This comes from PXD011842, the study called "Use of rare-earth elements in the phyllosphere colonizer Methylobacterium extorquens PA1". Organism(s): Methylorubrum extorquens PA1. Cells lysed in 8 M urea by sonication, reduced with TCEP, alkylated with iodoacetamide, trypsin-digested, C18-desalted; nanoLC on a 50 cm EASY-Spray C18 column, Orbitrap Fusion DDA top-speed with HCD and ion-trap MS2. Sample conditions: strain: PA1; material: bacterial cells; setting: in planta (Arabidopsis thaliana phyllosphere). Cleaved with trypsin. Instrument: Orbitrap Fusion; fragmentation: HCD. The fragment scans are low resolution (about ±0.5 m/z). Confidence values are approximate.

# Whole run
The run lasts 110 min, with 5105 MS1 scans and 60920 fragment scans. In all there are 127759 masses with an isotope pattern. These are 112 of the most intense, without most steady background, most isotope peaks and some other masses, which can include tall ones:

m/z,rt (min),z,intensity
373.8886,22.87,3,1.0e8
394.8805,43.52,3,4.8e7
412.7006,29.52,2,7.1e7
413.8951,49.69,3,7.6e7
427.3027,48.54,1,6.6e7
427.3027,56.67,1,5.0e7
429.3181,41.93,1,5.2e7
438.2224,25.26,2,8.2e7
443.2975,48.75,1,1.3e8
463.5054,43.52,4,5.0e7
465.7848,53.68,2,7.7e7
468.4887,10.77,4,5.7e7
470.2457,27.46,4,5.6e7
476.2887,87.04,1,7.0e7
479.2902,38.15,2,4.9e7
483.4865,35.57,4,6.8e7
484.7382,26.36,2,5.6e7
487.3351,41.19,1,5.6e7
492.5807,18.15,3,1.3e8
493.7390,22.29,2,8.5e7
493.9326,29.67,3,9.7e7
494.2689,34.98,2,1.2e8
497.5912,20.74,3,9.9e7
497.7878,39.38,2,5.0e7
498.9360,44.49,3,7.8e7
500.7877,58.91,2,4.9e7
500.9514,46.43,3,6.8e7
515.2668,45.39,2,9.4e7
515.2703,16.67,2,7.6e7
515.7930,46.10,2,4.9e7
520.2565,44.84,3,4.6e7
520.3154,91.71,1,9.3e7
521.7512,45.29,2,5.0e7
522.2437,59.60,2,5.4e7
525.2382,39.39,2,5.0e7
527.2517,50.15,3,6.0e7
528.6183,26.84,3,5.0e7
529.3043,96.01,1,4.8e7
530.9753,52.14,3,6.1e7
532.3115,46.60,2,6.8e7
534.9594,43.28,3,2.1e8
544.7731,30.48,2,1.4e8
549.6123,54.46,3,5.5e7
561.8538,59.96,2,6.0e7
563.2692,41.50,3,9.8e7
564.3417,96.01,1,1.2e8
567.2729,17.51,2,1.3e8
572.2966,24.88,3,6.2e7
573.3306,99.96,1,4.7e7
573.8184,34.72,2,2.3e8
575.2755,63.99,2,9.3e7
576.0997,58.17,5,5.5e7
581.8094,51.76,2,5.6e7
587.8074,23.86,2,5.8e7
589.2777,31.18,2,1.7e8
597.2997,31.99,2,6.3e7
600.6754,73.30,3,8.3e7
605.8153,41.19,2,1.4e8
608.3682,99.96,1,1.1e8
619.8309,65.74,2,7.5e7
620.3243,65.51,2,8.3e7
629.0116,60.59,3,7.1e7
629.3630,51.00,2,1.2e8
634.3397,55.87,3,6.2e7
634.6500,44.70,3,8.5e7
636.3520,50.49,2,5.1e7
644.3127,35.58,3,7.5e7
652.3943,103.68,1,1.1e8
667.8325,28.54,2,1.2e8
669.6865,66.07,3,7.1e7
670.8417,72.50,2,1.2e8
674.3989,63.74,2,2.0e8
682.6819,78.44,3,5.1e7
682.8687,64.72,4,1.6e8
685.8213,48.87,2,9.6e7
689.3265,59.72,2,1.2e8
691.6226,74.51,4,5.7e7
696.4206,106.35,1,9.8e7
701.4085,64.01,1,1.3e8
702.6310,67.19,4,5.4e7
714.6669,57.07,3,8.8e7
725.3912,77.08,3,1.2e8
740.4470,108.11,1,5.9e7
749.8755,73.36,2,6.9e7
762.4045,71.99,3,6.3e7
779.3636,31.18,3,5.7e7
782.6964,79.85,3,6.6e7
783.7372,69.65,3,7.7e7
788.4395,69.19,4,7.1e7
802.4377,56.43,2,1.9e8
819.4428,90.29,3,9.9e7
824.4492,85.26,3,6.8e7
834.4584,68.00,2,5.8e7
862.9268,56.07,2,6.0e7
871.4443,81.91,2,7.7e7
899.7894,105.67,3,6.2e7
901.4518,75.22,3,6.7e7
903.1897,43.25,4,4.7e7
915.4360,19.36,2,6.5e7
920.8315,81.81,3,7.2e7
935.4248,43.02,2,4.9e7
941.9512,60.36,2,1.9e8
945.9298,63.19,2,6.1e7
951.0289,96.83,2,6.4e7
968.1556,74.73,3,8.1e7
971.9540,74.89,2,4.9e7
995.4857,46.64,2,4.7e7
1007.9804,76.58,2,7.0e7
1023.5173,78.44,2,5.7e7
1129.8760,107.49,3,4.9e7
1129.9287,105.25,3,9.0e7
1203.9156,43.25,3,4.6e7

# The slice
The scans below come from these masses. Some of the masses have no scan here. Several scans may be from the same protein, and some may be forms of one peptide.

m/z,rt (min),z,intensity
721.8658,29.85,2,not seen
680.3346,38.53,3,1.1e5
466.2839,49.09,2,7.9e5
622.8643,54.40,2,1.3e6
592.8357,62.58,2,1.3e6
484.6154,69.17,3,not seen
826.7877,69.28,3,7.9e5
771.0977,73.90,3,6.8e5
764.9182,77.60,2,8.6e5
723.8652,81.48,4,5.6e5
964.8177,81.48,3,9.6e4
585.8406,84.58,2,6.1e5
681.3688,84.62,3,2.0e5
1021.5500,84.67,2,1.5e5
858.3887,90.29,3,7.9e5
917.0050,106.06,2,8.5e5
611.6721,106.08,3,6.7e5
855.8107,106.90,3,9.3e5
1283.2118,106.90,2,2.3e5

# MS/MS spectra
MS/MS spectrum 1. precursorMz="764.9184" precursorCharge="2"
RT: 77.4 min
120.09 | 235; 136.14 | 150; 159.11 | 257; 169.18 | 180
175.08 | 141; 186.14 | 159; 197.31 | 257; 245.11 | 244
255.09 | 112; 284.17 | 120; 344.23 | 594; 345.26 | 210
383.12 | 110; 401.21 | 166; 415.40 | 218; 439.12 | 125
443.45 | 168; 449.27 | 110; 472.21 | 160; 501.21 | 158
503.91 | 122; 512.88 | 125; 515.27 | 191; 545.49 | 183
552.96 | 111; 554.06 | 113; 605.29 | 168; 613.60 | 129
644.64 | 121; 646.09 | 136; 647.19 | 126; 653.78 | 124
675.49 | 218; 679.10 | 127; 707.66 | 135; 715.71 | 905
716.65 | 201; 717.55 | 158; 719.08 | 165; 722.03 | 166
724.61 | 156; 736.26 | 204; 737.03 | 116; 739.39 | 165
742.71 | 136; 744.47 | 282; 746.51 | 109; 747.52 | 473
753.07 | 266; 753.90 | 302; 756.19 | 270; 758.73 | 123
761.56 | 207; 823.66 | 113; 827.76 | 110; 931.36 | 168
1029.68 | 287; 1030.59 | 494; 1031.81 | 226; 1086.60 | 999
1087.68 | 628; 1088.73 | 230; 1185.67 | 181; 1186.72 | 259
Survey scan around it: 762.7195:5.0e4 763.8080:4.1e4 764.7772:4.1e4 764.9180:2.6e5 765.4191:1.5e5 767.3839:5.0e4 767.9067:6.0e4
Fragment annotation:
120.09: imm(F)
159.11: imm(W)
169.18: a2
175.08: y1
197.31: b2
344.23: b3
415.40: a4
443.45: b4
675.49: y7
715.71: y14 2+
746.51: y8
756.19: parent-H2O 2+
1029.68: y10
1086.60: y11
1087.68: y11 M+1
1185.67: y12
Hits:
1) VPFVGPWAAGTGITR | firm

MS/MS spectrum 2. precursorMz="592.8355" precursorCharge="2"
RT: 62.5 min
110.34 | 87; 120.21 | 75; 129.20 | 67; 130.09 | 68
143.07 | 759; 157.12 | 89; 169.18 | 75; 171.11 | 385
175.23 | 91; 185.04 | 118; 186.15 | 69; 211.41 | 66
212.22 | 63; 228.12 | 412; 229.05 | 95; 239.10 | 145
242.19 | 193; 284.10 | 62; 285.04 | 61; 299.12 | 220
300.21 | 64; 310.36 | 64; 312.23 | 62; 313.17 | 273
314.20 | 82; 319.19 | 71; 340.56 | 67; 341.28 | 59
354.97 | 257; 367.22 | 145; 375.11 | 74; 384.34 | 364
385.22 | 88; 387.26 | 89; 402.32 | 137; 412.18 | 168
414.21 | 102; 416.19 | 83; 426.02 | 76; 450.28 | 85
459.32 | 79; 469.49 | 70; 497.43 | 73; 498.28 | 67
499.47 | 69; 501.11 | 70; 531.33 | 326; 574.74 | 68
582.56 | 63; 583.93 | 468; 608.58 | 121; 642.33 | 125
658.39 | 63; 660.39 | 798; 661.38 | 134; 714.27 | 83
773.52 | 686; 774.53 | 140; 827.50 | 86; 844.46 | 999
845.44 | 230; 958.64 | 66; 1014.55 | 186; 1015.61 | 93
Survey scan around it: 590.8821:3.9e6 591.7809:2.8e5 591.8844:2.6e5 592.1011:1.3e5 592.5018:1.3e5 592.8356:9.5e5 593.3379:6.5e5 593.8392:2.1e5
Fragment annotation:
143.07: a2
157.12: y1-H2O
171.11: b2
175.23: y1
228.12: b3
313.17: a4
341.28: b4
384.34: y3-H2O
387.26: y6 2+
402.32: y3
412.18: b5
497.43: a6
531.33: y4
583.93: parent-H2O 2+
642.33: y5-H2O
660.39: y5
661.38: y5 M+1
773.52: y6
774.53: y6 M+1
827.50: y7-NH3
844.46: y7
845.44: y7 M+1
1014.55: y9
1015.61: y9 M+1
Hits:
1) GIGLAIEEINR | firm

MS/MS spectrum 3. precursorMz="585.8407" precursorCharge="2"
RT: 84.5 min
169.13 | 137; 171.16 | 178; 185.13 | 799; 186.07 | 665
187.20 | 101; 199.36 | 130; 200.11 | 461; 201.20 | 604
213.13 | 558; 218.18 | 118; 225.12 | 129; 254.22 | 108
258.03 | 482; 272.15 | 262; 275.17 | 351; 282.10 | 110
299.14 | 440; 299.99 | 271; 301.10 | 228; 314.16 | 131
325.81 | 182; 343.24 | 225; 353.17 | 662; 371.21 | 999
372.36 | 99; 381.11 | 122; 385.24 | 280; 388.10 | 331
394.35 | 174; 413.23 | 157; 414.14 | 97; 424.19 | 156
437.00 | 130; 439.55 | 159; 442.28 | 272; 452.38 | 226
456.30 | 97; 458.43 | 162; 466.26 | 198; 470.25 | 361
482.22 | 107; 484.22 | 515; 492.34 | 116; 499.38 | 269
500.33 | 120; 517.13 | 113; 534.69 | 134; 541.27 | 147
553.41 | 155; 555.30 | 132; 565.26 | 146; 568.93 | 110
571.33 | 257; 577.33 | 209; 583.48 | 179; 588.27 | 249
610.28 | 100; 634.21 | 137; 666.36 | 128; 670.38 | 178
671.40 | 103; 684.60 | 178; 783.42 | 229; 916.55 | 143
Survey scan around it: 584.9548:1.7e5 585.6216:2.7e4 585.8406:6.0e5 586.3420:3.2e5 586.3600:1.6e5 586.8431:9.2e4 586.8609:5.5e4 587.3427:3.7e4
Fragment annotation:
185.13: a2
200.11: y2-H2O
213.13: b2
218.18: y2
258.03: y3-NH3
272.15: a3
275.17: y3
282.10: b3-H2O
343.24: a4
353.17: b4-H2O
371.21: b4
372.36: b4 M+1
388.10: y4
456.30: a5
466.26: b5-H2O
484.22: b5
517.13: y5
565.26: b6-H2O
583.48: b6
588.27: y6
783.42: b8
Hits:
1) IVSAIVAELGQA | firm

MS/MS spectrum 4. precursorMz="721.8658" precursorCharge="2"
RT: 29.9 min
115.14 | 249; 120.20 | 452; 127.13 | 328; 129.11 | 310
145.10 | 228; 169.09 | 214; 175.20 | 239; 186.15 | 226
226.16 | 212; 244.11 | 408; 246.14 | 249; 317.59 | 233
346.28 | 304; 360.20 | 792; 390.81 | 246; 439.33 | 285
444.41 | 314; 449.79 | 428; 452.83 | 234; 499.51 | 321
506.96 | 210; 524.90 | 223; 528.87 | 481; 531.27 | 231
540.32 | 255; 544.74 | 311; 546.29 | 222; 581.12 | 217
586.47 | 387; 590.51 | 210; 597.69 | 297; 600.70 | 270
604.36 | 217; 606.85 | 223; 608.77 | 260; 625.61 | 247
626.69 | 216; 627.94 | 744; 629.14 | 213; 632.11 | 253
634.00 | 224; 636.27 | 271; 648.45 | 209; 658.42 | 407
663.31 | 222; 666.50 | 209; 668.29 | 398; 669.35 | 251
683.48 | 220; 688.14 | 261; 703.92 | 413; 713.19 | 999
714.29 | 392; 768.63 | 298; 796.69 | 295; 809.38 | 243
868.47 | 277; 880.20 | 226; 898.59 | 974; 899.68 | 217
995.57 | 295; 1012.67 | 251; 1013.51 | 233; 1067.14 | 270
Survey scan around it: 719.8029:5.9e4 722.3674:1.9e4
Fragment annotation:
175.20: y1
246.14: y2
360.20: b3
449.79: y9 2+
506.96: y10 2+
586.47: y6
606.85: y12 2+
713.19: parent-H2O 2+
898.59: y9
899.68: y9 M+1
995.57: y10-NH3 or b10-H2O
1012.67: y10
Hits:
1) DDEANPSKGVLAAR | firm

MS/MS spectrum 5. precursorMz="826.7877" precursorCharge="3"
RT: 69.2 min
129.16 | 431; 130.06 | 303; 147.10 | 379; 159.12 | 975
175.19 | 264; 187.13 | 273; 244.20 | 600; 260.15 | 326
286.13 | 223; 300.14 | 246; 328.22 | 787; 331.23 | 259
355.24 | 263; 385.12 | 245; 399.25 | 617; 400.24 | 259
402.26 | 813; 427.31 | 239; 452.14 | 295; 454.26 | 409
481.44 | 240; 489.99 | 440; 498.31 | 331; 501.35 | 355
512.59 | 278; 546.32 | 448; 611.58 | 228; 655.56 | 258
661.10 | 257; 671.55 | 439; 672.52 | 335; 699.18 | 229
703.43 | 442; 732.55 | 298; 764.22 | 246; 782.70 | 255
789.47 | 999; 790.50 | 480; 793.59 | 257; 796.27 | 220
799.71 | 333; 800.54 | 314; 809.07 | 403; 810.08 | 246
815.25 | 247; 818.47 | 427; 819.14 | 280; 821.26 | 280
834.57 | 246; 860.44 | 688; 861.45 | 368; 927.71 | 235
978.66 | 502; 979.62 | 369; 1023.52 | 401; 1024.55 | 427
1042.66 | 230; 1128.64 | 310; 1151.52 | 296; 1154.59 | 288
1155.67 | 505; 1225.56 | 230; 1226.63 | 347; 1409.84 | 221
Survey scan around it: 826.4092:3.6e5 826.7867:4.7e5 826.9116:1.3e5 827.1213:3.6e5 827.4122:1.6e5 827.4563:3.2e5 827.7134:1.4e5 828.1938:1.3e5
Fragment annotation:
147.10: y1
159.12: imm(W)
260.15: y2
331.23: y3
402.26: y4
454.26: b9 2+
489.99: b10 2+
501.35: y5
611.58: b12 2+
671.55: y7
793.59: b8
799.71: y8
834.57: y16-H2O 2+
927.71: y9
978.66: b10
979.62: b10 M+1
1023.52: y10-H2O
1128.64: y11
Hits:
1) KPGAILVNNAWGESNQQGLVAALK | firm

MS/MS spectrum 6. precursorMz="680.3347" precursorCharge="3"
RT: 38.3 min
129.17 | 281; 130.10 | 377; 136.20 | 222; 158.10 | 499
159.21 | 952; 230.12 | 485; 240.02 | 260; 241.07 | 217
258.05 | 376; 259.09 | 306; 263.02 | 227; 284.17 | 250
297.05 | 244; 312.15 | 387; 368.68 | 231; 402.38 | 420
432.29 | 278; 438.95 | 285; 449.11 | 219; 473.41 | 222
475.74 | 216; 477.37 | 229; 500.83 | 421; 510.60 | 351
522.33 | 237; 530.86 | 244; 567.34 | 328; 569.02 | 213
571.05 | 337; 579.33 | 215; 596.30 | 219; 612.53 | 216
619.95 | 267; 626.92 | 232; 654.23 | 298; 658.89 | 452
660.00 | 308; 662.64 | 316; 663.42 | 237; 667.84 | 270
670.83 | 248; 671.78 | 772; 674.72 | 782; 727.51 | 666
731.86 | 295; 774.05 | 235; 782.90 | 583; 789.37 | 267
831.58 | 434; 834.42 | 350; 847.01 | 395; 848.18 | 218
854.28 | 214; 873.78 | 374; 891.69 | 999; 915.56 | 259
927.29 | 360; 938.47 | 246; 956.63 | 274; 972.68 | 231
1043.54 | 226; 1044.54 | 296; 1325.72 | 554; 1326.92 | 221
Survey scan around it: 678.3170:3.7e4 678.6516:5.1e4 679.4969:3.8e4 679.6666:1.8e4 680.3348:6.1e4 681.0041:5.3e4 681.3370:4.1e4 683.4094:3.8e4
Fragment annotation:
129.17: y1-H2O
159.21: imm(W)
230.12: a2
240.02: b2-H2O
258.05: b2
284.17: y2
522.33: y8 2+
571.05: y14 3+
674.72: parent-H2O 3+
727.51: y12 2+
891.69: y15 2+
927.29: y16 2+
956.63: y7
1043.54: y8
1325.72: y11
1326.92: y11 M+1
Hits:
1) WAAEQKPGQSPQWNFHK | firm

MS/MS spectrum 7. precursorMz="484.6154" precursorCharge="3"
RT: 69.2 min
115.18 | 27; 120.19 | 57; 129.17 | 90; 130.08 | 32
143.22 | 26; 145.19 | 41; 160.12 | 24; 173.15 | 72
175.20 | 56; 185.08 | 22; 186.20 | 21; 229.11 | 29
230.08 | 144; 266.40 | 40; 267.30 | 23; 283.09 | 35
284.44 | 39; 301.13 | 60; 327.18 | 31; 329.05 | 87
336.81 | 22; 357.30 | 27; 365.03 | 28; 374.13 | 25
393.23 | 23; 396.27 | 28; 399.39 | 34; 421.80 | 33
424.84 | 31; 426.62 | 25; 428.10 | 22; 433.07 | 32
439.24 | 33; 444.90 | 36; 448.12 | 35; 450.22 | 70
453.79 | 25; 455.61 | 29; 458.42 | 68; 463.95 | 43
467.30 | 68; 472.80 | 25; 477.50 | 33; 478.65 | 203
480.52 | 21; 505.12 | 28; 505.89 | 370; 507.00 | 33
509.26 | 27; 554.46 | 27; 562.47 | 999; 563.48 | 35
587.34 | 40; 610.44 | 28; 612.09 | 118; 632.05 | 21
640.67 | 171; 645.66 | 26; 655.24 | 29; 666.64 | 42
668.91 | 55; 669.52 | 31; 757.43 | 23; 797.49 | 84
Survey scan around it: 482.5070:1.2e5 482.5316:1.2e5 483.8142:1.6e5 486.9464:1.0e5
Fragment annotation:
175.20: y1
230.08: b3
329.05: b4
458.42: y4
478.65: parent-H2O 3+
505.89: y9 2+
562.47: y10 2+
587.34: y5
612.09: y11 2+
640.67: y12 2+
655.24: b7
797.49: y7
Hits:
1) N(+0.98)GGVLGRPLELVAR | firm

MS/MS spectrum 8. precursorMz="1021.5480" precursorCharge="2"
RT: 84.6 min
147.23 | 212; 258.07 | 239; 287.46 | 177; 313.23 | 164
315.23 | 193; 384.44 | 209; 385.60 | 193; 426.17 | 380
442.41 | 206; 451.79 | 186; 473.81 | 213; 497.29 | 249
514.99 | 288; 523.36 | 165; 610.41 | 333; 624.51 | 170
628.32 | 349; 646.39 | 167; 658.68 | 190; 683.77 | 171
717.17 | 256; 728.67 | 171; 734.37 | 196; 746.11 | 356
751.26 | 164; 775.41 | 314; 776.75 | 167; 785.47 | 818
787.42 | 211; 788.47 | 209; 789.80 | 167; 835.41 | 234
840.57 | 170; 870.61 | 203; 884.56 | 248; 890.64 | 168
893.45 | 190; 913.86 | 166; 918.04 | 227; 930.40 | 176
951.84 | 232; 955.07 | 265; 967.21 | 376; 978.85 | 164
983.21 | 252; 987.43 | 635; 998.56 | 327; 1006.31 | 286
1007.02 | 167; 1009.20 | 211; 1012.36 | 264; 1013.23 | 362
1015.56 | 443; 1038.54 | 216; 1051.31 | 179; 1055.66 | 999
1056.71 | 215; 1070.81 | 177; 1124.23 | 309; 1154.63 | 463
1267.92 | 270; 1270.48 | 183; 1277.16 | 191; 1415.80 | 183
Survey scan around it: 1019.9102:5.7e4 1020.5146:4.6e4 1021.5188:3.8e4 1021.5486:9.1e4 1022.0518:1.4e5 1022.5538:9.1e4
Fragment annotation:
147.23: y1
258.07: b3
426.17: b5-H2O
497.29: b6-H2O
610.41: b7-H2O
628.32: b7
775.41: b8
785.47: y8
884.56: y9
987.43: b10
998.56: y10
1038.54: y11-NH3
1055.66: y11
1056.71: y11 M+1
1154.63: y12
Hits:
1) EAGADALFLVGNVGPSAQVVK | firm

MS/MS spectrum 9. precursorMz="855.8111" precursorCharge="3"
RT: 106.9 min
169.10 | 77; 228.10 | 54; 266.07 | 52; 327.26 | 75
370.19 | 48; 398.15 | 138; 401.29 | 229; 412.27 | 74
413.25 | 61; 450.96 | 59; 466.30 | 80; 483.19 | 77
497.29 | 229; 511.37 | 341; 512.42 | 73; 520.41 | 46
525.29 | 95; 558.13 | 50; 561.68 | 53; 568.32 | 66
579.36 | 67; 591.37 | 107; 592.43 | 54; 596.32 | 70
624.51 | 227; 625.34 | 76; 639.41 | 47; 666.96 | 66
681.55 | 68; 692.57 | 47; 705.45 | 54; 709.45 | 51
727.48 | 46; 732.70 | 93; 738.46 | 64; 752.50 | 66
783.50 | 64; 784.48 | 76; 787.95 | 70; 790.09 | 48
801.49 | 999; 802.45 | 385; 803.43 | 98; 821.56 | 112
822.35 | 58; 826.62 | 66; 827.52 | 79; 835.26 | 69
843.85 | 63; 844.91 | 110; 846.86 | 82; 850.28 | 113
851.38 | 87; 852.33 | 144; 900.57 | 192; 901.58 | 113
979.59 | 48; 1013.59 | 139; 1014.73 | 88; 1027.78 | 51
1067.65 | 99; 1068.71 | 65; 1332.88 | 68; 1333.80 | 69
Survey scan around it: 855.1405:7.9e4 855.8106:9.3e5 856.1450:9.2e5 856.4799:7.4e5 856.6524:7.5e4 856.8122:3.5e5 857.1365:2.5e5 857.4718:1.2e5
Fragment annotation:
228.10: b3
327.26: b4
398.15: b5
401.29: y7 2+
450.96: y8 2+
511.37: b6
512.42: b6 M+1
520.41: y4
591.37: y5
592.43: y5 M+1
624.51: b7
625.34: b7 M+1
666.96: b15-H2O 2+
681.55: b8
732.70: b16-H2O 2+
738.46: b9
783.50: y7-H2O
784.48: y7-NH3
801.49: y7
802.45: y7 M+1
900.57: y8
901.58: y8 M+1
1013.59: y9
1014.73: y9 M+1
1067.65: b12
1068.71: b12 M+1
1332.88: b15-H2O
Hits:
1) AGVVALIGGLDTPVSMAIVPIANQMK | firm

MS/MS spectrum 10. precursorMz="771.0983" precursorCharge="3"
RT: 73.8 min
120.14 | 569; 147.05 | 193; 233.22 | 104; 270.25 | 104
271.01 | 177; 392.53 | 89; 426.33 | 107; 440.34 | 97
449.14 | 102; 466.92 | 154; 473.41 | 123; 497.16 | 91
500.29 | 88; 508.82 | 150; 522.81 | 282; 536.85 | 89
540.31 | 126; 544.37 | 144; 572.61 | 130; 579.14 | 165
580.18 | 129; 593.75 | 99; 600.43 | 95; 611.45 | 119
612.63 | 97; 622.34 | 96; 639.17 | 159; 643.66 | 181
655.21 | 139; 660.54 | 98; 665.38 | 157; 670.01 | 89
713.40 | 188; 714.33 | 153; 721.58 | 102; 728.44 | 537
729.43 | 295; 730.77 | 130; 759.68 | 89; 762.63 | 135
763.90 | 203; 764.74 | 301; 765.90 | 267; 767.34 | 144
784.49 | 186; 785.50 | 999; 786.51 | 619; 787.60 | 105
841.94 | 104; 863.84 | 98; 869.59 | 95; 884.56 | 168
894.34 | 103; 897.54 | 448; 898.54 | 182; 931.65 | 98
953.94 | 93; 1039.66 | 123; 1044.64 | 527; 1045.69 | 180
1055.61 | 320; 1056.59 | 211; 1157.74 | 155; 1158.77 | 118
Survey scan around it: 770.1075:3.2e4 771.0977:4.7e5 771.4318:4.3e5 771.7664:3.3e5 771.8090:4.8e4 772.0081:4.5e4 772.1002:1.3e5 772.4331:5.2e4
Compared with scan 8, the neutral mass is about 269.19 Da heavier. Recurring here: that scan's y1, y8, y9 and y11. Moved by the same mass: scan 8's b7 to 897.54 (b9 here), b8 to 1044.64 (b10 here).
Fragment annotation:
120.14: imm(F)
147.05: y1
270.25: b2
473.41: y4
522.81: b10 2+
544.37: y5
713.40: b7
728.44: y7
729.43: y7 M+1
763.90: b15 2+
764.74: y15 2+
784.49: b8
785.50: y8
786.51: y8 M+1
884.56: y9
897.54: b9
898.54: b9 M+1
1044.64: b10
1045.69: b10 M+1
1055.61: y11
1056.59: y11 M+1
1157.74: b11
1158.77: b11 M+1
Hits:
1) LREAGADALFLVGNVGPSAQVVK | firm

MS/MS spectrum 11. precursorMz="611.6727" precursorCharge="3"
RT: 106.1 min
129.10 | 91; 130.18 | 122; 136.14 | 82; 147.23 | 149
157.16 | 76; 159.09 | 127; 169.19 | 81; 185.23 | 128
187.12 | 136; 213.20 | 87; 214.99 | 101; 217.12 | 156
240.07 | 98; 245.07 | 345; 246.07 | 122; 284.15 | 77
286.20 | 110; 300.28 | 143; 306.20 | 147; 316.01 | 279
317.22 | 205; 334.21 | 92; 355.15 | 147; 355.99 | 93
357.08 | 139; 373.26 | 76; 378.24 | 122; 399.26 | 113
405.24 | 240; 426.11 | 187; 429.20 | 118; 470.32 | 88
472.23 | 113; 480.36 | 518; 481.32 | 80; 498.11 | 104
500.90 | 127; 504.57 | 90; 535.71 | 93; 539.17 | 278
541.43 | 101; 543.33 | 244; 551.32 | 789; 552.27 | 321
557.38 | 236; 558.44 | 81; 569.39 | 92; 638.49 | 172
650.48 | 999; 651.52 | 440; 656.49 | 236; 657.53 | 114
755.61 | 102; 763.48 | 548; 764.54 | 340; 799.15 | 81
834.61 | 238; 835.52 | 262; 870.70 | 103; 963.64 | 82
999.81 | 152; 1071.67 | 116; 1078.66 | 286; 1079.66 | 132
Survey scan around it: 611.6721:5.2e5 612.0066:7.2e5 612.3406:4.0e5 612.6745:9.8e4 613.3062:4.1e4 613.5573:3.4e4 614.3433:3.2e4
Fragment annotation:
130.18: y1-NH3
136.14: imm(Y)
147.23: y1
169.19: b2-H2O
187.12: b2
300.28: y3-NH3
373.26: y7-H2O 2+
472.23: b5
480.36: y4
481.32: y4 M+1
543.33: b6
551.32: y5
552.27: y5 M+1
650.48: y6
651.52: y6 M+1
656.49: b7
657.53: b7 M+1
755.61: b8
763.48: y7
764.54: y7 M+1
834.61: y8
963.64: y9
1078.66: y10
1079.66: y10 M+1
Hits:
1) VSAVDALVDEALVAYAVK | firm

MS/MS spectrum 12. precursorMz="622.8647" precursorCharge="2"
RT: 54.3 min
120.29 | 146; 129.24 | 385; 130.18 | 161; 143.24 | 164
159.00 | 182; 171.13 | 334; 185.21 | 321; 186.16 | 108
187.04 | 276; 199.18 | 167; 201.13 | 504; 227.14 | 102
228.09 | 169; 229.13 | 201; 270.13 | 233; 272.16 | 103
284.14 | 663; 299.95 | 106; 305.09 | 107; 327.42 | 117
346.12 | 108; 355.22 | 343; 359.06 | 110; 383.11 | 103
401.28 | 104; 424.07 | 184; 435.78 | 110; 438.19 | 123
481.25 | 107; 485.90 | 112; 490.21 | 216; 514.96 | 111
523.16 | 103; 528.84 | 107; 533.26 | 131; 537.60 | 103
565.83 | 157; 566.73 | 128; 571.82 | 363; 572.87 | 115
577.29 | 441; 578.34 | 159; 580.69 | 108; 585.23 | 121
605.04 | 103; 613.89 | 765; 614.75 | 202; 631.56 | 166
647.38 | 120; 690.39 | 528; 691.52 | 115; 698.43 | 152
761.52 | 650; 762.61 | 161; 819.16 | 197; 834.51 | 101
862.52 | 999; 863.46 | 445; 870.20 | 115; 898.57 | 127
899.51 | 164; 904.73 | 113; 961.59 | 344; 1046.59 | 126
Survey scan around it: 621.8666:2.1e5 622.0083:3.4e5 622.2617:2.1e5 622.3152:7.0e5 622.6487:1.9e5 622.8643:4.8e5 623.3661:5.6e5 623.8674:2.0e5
Fragment annotation:
171.13: b2
201.13: y2-NH3
284.14: b3
305.09: y3
481.25: y10 2+
490.21: y5
577.29: y6
578.34: y6 M+1
613.89: parent-H2O 2+
690.39: y7
691.52: y7 M+1
761.52: y8
762.61: y8 M+1
862.52: y9
863.46: y9 M+1
961.59: y10
Hits:
1) IGLVTALSGQSAK | firm

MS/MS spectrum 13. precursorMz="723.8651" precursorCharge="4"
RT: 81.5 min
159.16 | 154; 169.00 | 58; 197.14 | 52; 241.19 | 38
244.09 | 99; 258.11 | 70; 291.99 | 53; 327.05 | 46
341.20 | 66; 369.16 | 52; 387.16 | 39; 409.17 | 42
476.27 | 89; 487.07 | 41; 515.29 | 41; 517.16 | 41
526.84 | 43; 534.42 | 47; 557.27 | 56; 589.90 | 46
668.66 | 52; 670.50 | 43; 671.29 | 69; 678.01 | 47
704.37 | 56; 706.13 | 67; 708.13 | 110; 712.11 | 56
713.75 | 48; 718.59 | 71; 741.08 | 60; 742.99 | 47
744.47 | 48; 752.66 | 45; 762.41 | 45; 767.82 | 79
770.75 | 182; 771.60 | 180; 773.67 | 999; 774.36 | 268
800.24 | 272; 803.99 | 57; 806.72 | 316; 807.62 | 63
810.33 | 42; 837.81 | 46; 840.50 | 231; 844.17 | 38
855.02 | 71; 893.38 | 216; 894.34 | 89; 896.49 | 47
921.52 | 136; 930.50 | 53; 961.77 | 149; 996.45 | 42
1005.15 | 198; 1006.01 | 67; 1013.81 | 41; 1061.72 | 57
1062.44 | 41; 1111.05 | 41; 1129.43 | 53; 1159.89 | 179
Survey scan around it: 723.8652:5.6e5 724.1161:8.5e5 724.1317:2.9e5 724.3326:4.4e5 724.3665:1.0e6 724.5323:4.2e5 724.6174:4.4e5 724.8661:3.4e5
Fragment annotation:
159.16: imm(W)
476.27: b4
557.27: b5-H2O
708.13: y21 3+
773.67: y23 3+
800.24: y17 2+
806.72: y24 3+
840.50: y25 3+ or b24 3+
893.38: y18 2+
921.52: y27 3+
961.77: y19 2+
1005.15: y20 2+
1061.72: y21 2+
1111.05: y22 2+
1159.89: y23 2+
Hits:
1) MGWTVPVISHWGPAGGRFDELAGPGAAR | good

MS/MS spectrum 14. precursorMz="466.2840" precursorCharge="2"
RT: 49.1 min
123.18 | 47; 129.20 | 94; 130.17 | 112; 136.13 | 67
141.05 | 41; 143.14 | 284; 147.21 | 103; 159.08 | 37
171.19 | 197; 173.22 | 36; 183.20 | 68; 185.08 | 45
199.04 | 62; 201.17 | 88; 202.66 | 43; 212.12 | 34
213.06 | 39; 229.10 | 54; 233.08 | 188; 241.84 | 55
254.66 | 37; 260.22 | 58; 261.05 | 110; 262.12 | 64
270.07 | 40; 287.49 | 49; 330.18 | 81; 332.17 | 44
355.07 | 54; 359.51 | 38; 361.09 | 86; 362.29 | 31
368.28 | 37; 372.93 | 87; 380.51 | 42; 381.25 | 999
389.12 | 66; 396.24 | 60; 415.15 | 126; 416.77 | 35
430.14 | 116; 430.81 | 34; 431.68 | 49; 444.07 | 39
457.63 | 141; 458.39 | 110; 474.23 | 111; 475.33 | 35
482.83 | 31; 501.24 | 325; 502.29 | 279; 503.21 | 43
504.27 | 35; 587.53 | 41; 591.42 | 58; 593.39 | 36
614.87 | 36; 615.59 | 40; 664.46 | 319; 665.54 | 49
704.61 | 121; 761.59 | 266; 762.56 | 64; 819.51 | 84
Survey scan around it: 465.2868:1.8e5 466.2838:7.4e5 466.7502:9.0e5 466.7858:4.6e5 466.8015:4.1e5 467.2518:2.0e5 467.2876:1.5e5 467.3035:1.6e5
Fragment annotation:
129.20: y1-H2O
130.17: y1-NH3
136.13: imm(Y)
143.14: a2
147.21: y1
171.19: b2
260.22: y2
381.25: y7 2+
430.14: y4
457.63: parent-H2O 2+
501.24: y5
664.46: y6
665.54: y6 M+1
761.59: y7
762.56: y7 M+1
Hits:
1) VAPYAGLIK | firm

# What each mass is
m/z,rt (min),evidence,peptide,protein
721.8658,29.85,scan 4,DDEANPSKGVLAAR,ABC transporter substrate-binding protein (A0AAX3WHV7)
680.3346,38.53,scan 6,WAAEQKPGQSPQWNFHK,Glutathione peroxidase (A0A1S1P1G9)
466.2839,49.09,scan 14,VAPYAGLIK,ABC transporter substrate-binding protein (A0AAX3WHV7)
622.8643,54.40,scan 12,IGLVTALSGQSAK,ABC transporter substrate-binding protein (A0AAX3WHV7)
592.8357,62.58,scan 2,GIGLAIEEINR,ABC transporter substrate-binding protein (A0AAX3WHV7)
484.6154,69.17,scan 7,N(+0.98)GGVLGRPLELVAR,ABC transporter substrate-binding protein (A0AAX3WHV7)
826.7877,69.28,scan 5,KPGAILVNNAWGESNQQGLVAALK,ABC transporter substrate-binding protein (A0AAX3WHV7)
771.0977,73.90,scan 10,LREAGADALFLVGNVGPSAQVVK,ABC transporter substrate-binding protein (A0AAX3WHV7)
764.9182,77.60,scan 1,VPFVGPWAAGTGITR,ABC transporter substrate-binding protein (A0AAX3WHV7)
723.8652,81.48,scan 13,MGWTVPVISHWGPAGGRFDELAGPGAAR,ABC transporter substrate-binding protein (A0AAX3WHV7)
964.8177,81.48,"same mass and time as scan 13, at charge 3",MGWTVPVISHWGPAGGRFDELAGPGAAR,ABC transporter substrate-binding protein (A0AAX3WHV7)
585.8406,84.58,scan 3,IVSAIVAELGQA,Glutathione peroxidase (A0A1S1P1G9)
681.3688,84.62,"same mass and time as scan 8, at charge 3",EAGADALFLVGNVGPSAQVVK,ABC transporter substrate-binding protein (A0AAX3WHV7)
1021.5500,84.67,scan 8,EAGADALFLVGNVGPSAQVVK,ABC transporter substrate-binding protein (A0AAX3WHV7)
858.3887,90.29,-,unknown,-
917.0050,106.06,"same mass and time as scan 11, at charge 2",VSAVDALVDEALVAYAVK,ABC transporter substrate-binding protein (A0AAX3WHV7)
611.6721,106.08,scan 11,VSAVDALVDEALVAYAVK,ABC transporter substrate-binding protein (A0AAX3WHV7)
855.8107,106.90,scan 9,AGVVALIGGLDTPVSMAIVPIANQMK,ABC transporter substrate-binding protein (A0AAX3WHV7)
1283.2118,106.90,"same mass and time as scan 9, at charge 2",AGVVALIGGLDTPVSMAIVPIANQMK,ABC transporter substrate-binding protein (A0AAX3WHV7)

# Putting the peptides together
- Scans 1, 2, 4, 5, 7, 8, 9, 10, 11, 12, 13 and 14: 12 peptides of ABC transporter substrate-binding protein (KEC54_27775, A0AAX3WHV7, Methylorubrum extorquens). These scans cover residues 38-50, 58-96, 102-142, 153-170, 176-199, 225-247, 252-279 and 354-362 of its 396 residues.
- Scans 3 and 6: 2 peptides of Glutathione peroxidase (BK022_22190, A0A1S1P1G9, Methylorubrum extorquens). These scans cover residues 133-149 and 173-184 of its 184 residues.